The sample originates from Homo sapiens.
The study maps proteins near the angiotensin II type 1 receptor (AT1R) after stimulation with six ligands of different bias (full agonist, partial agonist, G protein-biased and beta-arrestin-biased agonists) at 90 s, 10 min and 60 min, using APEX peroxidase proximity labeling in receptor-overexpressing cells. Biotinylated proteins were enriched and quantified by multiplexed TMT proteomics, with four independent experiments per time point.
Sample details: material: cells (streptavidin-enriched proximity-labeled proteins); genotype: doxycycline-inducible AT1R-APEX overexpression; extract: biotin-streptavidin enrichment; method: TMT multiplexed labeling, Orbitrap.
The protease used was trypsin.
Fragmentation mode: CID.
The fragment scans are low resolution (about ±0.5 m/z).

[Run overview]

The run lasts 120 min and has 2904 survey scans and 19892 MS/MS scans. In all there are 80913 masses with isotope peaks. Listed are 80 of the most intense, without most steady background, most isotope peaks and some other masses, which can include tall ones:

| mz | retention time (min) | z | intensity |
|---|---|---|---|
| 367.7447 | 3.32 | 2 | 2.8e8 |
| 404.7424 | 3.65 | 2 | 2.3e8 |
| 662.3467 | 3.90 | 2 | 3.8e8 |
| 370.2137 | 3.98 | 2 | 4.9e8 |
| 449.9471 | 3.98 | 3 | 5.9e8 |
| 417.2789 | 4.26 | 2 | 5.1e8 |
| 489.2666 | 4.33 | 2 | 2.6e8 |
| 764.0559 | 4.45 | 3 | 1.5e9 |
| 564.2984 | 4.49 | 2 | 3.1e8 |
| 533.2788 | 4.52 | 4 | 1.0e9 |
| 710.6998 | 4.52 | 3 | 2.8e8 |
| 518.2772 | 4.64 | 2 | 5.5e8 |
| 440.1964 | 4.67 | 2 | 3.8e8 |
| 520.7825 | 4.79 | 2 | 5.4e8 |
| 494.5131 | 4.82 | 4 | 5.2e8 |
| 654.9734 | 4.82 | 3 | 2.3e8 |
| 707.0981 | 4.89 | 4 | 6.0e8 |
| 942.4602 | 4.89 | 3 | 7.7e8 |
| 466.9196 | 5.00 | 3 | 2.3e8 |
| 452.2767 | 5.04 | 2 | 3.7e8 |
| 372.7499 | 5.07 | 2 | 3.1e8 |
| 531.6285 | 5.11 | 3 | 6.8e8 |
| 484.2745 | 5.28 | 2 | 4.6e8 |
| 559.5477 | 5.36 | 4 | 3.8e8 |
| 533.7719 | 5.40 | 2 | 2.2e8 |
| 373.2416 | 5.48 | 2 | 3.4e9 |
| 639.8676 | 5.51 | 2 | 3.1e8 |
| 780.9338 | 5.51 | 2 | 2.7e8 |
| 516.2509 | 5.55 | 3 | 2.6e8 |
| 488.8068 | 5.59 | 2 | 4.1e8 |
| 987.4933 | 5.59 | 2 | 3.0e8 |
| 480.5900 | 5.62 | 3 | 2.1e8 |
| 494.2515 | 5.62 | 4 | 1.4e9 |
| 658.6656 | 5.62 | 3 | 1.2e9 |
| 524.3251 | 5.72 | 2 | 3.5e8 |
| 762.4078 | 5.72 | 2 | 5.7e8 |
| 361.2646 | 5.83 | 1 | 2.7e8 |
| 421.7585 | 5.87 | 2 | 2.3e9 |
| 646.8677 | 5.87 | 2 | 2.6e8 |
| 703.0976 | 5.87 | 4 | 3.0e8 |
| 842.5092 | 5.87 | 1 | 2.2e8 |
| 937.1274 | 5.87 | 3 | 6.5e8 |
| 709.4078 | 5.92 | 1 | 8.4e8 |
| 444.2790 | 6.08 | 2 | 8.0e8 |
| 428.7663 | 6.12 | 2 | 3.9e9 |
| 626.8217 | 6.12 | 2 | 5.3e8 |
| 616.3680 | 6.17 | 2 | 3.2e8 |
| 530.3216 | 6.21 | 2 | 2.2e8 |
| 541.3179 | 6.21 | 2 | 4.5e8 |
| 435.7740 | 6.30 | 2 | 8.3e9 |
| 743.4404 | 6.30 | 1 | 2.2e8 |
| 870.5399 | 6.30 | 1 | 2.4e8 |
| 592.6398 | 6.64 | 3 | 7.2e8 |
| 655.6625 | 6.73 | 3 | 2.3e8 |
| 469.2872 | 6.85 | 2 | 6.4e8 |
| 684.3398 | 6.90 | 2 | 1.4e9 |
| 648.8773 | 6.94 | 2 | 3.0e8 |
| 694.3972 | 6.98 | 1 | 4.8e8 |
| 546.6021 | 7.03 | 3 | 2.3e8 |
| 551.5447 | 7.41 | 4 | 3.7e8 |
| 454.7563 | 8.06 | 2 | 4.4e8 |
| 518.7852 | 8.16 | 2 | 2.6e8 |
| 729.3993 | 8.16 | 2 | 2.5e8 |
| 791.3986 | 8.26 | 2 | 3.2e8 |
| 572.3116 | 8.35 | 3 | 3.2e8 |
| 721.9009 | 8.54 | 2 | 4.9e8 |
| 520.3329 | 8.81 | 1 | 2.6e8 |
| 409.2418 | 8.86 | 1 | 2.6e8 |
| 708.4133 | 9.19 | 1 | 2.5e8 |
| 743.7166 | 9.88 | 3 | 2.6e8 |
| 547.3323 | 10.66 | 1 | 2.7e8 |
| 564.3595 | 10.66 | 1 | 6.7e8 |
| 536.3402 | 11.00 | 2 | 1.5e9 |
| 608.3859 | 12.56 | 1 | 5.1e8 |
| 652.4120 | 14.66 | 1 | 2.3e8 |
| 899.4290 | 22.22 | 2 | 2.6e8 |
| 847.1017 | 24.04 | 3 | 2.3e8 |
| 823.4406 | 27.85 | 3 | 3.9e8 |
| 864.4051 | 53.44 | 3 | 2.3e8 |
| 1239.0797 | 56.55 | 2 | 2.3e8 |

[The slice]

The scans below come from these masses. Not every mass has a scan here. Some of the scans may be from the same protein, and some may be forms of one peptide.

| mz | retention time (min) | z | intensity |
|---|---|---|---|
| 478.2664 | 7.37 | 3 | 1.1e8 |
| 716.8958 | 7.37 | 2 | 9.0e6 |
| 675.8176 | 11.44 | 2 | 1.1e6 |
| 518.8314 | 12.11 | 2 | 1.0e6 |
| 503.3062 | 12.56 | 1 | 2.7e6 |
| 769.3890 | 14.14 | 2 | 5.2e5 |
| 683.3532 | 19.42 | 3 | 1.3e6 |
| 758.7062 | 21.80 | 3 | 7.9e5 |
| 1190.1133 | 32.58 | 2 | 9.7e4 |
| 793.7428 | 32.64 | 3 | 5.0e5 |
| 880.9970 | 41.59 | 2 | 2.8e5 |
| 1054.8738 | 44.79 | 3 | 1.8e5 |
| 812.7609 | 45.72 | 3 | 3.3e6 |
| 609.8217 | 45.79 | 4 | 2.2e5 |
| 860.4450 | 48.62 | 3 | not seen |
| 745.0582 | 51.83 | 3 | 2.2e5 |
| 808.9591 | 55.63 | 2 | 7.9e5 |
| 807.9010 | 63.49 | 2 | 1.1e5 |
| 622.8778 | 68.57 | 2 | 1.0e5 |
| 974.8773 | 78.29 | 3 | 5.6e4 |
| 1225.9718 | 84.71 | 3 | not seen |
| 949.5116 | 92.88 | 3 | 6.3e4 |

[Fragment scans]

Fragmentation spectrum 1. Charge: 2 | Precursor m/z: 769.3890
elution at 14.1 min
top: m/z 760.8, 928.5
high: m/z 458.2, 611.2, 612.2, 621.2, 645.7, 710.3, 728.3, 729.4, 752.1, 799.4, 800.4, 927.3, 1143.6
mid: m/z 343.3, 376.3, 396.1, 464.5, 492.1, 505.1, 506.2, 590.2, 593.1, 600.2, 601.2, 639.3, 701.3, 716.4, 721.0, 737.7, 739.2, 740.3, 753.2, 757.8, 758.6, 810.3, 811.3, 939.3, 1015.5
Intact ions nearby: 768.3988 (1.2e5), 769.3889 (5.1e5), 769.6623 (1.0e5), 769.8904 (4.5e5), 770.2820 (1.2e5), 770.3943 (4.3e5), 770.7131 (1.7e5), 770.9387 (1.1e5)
Leading candidate: (+229.16)-ADALQAGASQFET, probability 0.80
Assigned peaks: 396.1 y3+, 506.2 y4-H2O+, 600.2 b4+, 611.2 y5+, 710.3 b5-H2O+, 728.3 b5+, 739.2 y7+, 799.4 b6+, 810.3 y8+, 927.3 b8+

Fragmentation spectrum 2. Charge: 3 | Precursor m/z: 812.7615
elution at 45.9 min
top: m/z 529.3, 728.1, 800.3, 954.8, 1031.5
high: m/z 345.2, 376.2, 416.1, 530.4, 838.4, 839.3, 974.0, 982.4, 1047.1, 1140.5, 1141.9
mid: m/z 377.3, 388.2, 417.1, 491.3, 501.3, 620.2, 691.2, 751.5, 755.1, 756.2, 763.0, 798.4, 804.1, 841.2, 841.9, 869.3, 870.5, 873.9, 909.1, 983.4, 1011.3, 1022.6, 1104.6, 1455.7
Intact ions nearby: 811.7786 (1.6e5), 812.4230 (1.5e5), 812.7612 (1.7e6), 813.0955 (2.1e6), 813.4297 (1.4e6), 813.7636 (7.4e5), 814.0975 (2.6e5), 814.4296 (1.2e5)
Leading candidate: (+229.16)-DAIPENLPPLTADFAEDK(+229.16) with a sodium ion in place of a proton (+21.982 Da); the site is not settled, probability 0.90
Assigned peaks: 345.2 b1+, 376.2 y1+, 377.3 y1+ 13C, 388.2 a2+, 416.1 b2+, 417.1 b2+ 13C, 491.3 y2+, 501.3 a3+, 529.3 b3+, 530.4 b3+ 13C, 620.2 y3+, 691.2 y4+, 728.1 y11++, 755.1 b5+, 756.2 b5+ 13C, 800.3 b13++, 838.4 y5+, 839.3 y5+ 13C, 841.9 y13++, 869.3 b6+, 873.9 b14++, 909.1 b15++, 954.8 y15++, 974.0 b16++, 982.4 b7+, 983.4 b7+ 13C, 1011.3 y16++

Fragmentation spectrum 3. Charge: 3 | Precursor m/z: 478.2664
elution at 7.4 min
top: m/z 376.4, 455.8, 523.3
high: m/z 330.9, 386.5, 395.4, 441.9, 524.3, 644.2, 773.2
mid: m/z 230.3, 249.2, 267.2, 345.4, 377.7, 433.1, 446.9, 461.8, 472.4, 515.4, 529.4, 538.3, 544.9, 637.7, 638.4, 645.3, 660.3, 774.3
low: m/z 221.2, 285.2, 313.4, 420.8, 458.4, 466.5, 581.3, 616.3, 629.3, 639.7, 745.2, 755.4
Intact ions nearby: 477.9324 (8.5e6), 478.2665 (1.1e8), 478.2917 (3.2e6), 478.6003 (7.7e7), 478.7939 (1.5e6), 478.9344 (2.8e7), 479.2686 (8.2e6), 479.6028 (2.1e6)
Leading candidate: (+229.16)-DLGEEHFK(+229.16), probability 0.99
Assigned peaks: 330.9 y3++, 345.4 b1+, 376.4 y1+, 395.4 y4++, 455.8 b6++, 458.4 b2+, 472.4 prec-H2O+++, 515.4 b3+, 523.3 y2+, 524.3 y2+ 13C, 529.4 b7++, 544.9 y7++, 644.2 b4+, 645.3 b4+ 13C, 660.3 y3+, 755.4 b5-H2O+, 773.2 b5+, 774.3 b5+ 13C

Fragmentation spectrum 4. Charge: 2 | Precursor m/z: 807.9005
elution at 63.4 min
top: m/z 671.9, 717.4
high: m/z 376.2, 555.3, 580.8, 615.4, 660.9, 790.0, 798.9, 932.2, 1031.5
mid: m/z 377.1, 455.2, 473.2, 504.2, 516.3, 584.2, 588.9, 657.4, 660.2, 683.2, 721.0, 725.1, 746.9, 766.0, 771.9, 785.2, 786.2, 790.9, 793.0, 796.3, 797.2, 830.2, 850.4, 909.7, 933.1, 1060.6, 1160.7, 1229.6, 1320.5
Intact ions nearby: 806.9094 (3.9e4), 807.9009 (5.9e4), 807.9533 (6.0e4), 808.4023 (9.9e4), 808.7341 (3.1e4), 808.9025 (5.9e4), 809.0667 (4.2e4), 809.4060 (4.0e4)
Leading candidate: (+229.16)-DPITEFVEC(+57.02)LY, probability 0.99
Assigned peaks: 455.2 y3+, 555.3 b3+, 584.2 y4+, 683.2 y5+, 785.2 b5+, 786.2 b5+ 13C, 798.9 prec-H2O++, 830.2 y6+, 932.2 b6+, 933.1 b6+ 13C, 1031.5 b7+, 1060.6 y8+, 1160.7 b8+, 1320.5 b9+

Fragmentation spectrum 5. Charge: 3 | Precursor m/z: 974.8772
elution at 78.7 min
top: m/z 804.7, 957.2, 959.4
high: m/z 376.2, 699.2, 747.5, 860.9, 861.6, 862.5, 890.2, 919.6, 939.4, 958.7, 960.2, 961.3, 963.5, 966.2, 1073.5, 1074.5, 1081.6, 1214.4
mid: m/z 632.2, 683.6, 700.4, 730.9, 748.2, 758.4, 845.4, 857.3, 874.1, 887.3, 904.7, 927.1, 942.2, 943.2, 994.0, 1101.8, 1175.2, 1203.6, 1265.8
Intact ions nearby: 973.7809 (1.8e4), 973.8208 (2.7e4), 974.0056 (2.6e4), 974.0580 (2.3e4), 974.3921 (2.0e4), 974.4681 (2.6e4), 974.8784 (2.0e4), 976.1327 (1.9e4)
Leading candidate: (+229.16)-QEVLPLTLELEILENPPEEMK(+229.16), probability 0.90
Assigned peaks: 376.2 y1+, 683.6 b10++, 699.2 b4+, 748.2 b11++ or y4-NH3+, 804.7 b12++, 845.4 y5-NH3+, 860.9 b13++, 862.5 y5+, 957.2 y14++, 959.4 y6+, 960.2 y6+ 13C, 1073.5 y7+

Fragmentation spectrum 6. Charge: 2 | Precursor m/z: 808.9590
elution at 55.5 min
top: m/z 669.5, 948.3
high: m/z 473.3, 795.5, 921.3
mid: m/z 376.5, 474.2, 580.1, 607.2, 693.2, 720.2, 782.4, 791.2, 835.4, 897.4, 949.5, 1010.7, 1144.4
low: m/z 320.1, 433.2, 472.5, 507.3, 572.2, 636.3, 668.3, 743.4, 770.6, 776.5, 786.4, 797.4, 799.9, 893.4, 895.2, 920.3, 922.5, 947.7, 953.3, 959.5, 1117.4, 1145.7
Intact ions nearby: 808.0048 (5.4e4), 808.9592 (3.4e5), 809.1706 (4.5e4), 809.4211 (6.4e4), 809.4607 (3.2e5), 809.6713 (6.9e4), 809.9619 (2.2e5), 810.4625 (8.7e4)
Leading candidate: (+229.16)-ENVPTM(+15.99)INPK(+229.16), probability 0.40
Assigned peaks: 376.5 y1+, 473.3 y2+ or b2+, 669.5 b4+, 799.9 prec-H2O++, 948.3 y6+, 949.5 y6+ 13C, 1144.4 b8+ or y8+

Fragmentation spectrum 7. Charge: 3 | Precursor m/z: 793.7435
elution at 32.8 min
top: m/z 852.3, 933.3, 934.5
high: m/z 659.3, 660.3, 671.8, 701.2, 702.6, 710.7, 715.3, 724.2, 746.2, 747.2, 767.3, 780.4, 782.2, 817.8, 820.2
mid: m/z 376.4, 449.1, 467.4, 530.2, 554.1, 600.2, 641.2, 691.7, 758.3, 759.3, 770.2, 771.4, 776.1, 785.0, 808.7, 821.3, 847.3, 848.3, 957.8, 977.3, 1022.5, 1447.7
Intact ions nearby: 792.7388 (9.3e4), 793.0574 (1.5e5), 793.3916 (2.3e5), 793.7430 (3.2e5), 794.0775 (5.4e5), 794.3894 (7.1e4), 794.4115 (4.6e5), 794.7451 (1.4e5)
Leading candidate: (+229.16)-ATSTTELPPEYLTSPLSQQS, probability 0.90
Assigned peaks: 449.1 y4+, 641.2 y6-H2O+, 659.3 y6+, 660.3 y6+ 13C, 701.2 b11-H2O++, 710.7 b11++, 746.2 y7+, 747.2 y7+ 13C, 767.3 b12++, 817.8 b13++, 820.2 b6+, 821.3 b6+ 13C, 847.3 y8+, 848.3 y8+ 13C, 852.3 b14-H2O++, 933.3 b7+, 934.5 b7+ 13C

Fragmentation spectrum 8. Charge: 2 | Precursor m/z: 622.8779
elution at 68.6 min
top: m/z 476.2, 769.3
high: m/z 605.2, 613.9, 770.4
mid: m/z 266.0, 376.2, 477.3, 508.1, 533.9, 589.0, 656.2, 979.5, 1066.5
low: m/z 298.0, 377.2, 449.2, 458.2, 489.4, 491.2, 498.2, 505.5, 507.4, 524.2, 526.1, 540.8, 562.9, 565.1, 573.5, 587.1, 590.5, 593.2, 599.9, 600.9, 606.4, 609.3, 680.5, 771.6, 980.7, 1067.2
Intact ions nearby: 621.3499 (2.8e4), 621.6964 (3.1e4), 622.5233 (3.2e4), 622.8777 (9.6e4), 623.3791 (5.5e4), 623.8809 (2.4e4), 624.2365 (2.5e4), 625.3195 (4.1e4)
Leading candidate: (+229.16)-LLSLLPLSC(+57.02), probability 0.95
Assigned peaks: 266.0 y2+, 476.2 y4+, 477.3 y4+ 13C, 613.9 prec-H2O++, 656.2 b4+, 769.3 b5+, 770.4 b5+ 13C, 979.5 b7+, 980.7 b7+ 13C, 1066.5 b8+

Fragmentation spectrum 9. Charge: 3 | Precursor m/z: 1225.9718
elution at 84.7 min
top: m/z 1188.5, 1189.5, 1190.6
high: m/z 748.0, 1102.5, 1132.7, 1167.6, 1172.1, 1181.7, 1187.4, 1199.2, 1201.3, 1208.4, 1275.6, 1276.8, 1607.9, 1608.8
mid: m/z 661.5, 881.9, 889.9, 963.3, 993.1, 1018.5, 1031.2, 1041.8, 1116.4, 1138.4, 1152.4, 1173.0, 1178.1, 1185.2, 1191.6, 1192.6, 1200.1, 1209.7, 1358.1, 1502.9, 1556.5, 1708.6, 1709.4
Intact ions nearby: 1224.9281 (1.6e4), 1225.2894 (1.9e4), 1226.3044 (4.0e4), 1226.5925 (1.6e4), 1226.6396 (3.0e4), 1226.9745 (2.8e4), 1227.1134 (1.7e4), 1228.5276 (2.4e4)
Leading candidate: (+229.16)-SGSISYTELQQALSQMGYNLSPQFTQLLVSR, probability 0.90
Assigned peaks: 661.5 b5+, 748.0 b12++, 1167.6 b9+, 1188.5 y10+, 1201.3 b20++, 1275.6 y11+, 1276.8 y11+ 13C, 1502.9 y13+, 1607.9 b13+, 1608.8 b13+ 13C

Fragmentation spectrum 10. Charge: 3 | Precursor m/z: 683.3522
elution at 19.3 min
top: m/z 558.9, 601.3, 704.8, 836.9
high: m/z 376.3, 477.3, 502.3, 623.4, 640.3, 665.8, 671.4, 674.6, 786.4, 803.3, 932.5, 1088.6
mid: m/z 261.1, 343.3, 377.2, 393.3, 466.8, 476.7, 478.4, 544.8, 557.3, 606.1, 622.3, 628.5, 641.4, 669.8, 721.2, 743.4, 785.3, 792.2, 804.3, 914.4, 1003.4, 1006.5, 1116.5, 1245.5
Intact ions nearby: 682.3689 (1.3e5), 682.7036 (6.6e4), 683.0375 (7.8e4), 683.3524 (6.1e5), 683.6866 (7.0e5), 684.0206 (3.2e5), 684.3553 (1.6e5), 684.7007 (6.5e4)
Leading candidate: (+229.16)-GC(+57.02)EQVEAIEYYTK(+229.16), probability 0.99
Assigned peaks: 376.3 y1+, 377.2 y1+ 13C, 466.8 b6++ or y5++, 477.3 y2+, 478.4 y2+ 13C, 502.3 b7++, 558.9 y7++ or b8++, 622.3 y3-H2O+, 623.4 y8++ or b9++, 640.3 y3+, 641.4 y3+ 13C, 704.8 b10++, 785.3 b5-H2O+ or y4-H2O+, 786.4 b11++, 803.3 y4+ or b5+, 836.9 b12++, 932.5 y5+ or b6+, 1003.4 b7+

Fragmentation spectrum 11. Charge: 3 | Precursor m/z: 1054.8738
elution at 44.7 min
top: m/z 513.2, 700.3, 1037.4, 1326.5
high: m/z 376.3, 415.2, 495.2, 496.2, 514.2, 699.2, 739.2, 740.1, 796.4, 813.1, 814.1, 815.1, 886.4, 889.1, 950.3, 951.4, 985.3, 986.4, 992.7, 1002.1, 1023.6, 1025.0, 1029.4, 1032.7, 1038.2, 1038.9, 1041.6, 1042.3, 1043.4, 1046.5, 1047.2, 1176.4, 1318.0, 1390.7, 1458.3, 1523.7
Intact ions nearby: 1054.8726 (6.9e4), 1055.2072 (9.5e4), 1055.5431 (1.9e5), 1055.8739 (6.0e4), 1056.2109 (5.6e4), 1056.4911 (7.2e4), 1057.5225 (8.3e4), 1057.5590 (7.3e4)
Leading candidate: (+229.16)-ANPNIFVGENILEESENLHNADQPLR, probability 0.90
Assigned peaks: 415.2 b2+, 495.2 y4-H2O+ or b3-NH3+, 496.2 y4-NH3+, 513.2 y4+, 514.2 y4+ 13C, 699.2 y6+, 739.2 b5+, 813.1 y7+, 814.1 y7+ 13C, 886.4 b6+, 950.3 y8+, 985.3 b7+, 1041.6 b17-H2O++, 1042.3 b8+, 1043.4 b8+ 13C, 1046.5 y9-NH3+, 1326.5 y23++

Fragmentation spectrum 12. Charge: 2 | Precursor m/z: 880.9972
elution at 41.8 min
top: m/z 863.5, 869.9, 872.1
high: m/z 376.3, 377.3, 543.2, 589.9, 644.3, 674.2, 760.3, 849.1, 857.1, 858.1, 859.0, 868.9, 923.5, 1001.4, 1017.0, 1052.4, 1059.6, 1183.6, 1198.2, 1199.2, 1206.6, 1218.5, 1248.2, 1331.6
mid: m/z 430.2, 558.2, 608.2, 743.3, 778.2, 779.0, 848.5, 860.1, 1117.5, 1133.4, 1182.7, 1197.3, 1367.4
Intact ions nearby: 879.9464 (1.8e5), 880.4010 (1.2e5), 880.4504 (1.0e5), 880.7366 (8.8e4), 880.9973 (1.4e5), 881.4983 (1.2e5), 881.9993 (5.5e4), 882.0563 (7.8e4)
Leading candidate: (+229.16)-SIITVEELTEIER, probability 0.99
Assigned peaks: 430.2 b2+, 543.2 b3+, 644.3 b4+, 743.3 b5+ or y6-NH3+, 760.3 y6+, 872.1 prec-H2O++, 1001.4 b7+, 1117.5 y9+, 1218.5 y10+, 1331.6 y11+

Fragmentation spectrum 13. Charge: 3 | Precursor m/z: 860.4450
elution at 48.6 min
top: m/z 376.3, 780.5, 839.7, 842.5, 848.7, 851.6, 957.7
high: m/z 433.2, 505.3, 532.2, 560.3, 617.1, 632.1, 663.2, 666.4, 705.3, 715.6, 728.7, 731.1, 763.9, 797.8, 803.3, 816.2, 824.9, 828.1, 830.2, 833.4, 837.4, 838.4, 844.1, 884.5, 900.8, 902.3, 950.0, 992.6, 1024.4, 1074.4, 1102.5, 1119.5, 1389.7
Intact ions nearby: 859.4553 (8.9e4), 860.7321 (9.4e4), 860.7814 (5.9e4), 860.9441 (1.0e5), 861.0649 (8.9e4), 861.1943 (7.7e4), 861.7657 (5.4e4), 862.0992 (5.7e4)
Leading candidate: (+229.16)-GFTEDQLVLVEQNTLMVEER, probability 0.90
Assigned peaks: 433.2 y3+, 532.2 y4+, 560.3 y9++ or b8++, 663.2 y5+, 666.4 b10++, 731.1 b11++ or y12++, 780.5 y13++, 837.4 y14++, 900.8 y15++, 902.3 b14++, 992.6 a7+, 1024.4 b16++, 1074.4 b17++, 1102.5 b8-NH3+ or y9-NH3+, 1119.5 y9+ or b8+

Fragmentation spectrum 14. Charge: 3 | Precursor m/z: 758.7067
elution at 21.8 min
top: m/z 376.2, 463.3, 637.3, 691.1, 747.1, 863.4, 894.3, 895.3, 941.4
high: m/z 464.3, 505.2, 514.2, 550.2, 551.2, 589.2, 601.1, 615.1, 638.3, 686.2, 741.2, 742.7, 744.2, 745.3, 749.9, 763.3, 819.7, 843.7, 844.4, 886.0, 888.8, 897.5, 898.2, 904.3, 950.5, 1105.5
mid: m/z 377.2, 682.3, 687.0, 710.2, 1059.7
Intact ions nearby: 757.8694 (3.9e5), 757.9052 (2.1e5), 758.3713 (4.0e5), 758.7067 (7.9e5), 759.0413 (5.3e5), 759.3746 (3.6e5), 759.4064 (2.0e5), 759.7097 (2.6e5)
Leading candidate: (+229.16)-IQYEMPLC(+57.02)DEESSSK(+229.16), probability 0.99
Assigned peaks: 376.2 y1+, 377.2 y1+ 13C, 463.3 y2+, 464.3 y2+ 13C, 550.2 y3+, 551.2 y3+ 13C, 637.3 y4+, 638.3 y4+ 13C, 691.1 y10++, 763.3 b4+, 819.7 b11++, 863.4 b12++, 894.3 b5+, 897.5 b13-H2O++

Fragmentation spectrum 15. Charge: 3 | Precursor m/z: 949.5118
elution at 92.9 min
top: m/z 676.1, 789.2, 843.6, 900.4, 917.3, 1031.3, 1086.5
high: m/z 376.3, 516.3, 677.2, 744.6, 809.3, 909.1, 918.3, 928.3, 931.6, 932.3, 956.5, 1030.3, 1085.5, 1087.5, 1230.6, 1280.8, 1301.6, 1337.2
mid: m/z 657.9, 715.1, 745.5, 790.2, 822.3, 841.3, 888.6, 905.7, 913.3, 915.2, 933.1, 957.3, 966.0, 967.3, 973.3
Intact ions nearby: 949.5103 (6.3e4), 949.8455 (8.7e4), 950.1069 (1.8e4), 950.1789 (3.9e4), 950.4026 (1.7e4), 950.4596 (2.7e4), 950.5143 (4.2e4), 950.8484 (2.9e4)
Leading candidate: (+229.16)-ATSQLLLETDWESILQIC(+57.02)DLIR, probability 0.90
Assigned peaks: 516.3 y4+, 676.1 y5+, 677.2 y5+ 13C, 744.6 b11++, 789.2 y6+, 790.2 y6+ 13C, 809.3 b12++, 822.3 y13-NH3++ or y13-H2O++, 843.6 b6+ or b13-H2O++, 909.1 b14++, 917.3 y7+, 956.5 b7+, 1030.3 y8+, 1085.5 b8+, 1086.5 b17++, 1230.6 y10+, 1301.6 b10+

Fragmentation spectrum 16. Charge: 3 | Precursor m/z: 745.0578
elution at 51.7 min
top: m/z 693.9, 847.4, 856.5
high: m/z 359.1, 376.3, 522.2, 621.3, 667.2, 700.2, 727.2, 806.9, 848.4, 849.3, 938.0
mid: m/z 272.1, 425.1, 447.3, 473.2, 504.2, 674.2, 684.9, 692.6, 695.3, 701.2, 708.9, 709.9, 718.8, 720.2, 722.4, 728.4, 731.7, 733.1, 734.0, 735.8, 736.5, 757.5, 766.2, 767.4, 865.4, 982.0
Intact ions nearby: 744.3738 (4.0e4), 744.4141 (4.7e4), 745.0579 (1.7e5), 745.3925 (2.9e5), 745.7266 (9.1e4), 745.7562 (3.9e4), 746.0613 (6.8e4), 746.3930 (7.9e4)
Leading candidate: (+229.16)-DLIEFPPDDIEVVYSPR, probability 0.99
Assigned peaks: 272.1 y2+, 359.1 y3+, 425.1 y7++, 504.2 y4-H2O+, 522.2 y4+, 621.3 y5+, 684.9 y12-H2O++, 693.9 y12++, 700.2 b4+, 701.2 b4+ 13C, 720.2 y6+, 757.5 b11++, 767.4 y13++, 806.9 b12++, 847.4 b5+, 848.4 b5+ 13C, 856.5 b13++, 938.0 b14++, 982.0 b15++

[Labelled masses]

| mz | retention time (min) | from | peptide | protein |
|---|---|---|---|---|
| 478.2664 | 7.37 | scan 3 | (+229.16)-DLGEEHFK(+229.16) | ALB of Bos taurus, a contaminant |
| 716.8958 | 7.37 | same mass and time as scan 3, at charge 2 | (+229.16)-DLGEEHFK(+229.16) | ALB of Bos taurus, a contaminant |
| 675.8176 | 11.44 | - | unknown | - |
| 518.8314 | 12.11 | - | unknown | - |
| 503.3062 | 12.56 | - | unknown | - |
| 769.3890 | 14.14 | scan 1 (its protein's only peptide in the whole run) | (+229.16)-ADALQAGASQFET (uncertain) | VAMP2 (or a close relative), if the peptide is right (rests on one peptide) |
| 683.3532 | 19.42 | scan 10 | (+229.16)-GC(+57.02)EQVEAIEYYTK(+229.16) | TMEM63B |
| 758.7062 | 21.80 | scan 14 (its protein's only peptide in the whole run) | (+229.16)-IQYEMPLC(+57.02)DEESSSK(+229.16) | SYPL2 (rests on one peptide) |
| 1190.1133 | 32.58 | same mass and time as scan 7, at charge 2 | (+229.16)-ATSTTELPPEYLTSPLSQQS | HGS |
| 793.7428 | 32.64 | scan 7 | (+229.16)-ATSTTELPPEYLTSPLSQQS | HGS |
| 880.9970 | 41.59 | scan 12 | (+229.16)-SIITVEELTEIER | CARMIL1 |
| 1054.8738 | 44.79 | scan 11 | (+229.16)-ANPNIFVGENILEESENLHNADQPLR | EIF3CL (or a close relative) |
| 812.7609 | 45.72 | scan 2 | (+229.16)-DAIPENLPPLTADFAEDK(+229.16) with a sodium ion in place of a proton (+21.982 Da) (unlocalised) | ALB of Bos taurus, a contaminant |
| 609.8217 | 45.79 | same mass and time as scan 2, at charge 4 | (+229.16)-DAIPENLPPLTADFAEDK(+229.16) with a sodium ion in place of a proton (+21.982 Da); the site is not settled | ALB of Bos taurus, a contaminant |
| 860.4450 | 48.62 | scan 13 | (+229.16)-GFTEDQLVLVEQNTLMVEER | STX16 |
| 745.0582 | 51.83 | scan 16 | (+229.16)-DLIEFPPDDIEVVYSPR | DOCK7 |
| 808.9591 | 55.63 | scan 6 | (+229.16)-ENVPTM(+15.99)INPK(+229.16) (only a guess) | TMEM63B, if the peptide is right |
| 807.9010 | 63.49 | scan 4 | (+229.16)-DPITEFVEC(+57.02)LY | EIF3E |
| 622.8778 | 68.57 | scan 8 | (+229.16)-LLSLLPLSC(+57.02) | SLC5A6 |
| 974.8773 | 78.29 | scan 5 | (+229.16)-QEVLPLTLELEILENPPEEMK(+229.16) | EIF4G3 |
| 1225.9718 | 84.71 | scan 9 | (+229.16)-SGSISYTELQQALSQMGYNLSPQFTQLLVSR | PEF1 |
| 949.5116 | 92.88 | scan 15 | (+229.16)-ATSQLLLETDWESILQIC(+57.02)DLIR | HGS |

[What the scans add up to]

- Scans 2 and 3: 2 peptides of Albumin (ALB, P02769, Bos taurus), a common contaminant. These scans cover residues 37-44 and 319-336 of its 607 residues.
- Scans 7 and 15: 2 peptides of Hepatocyte growth factor-regulated tyrosine kinase substrate (HGS, O14964). These scans cover residues 15-36 and 227-246 of its 777 residues.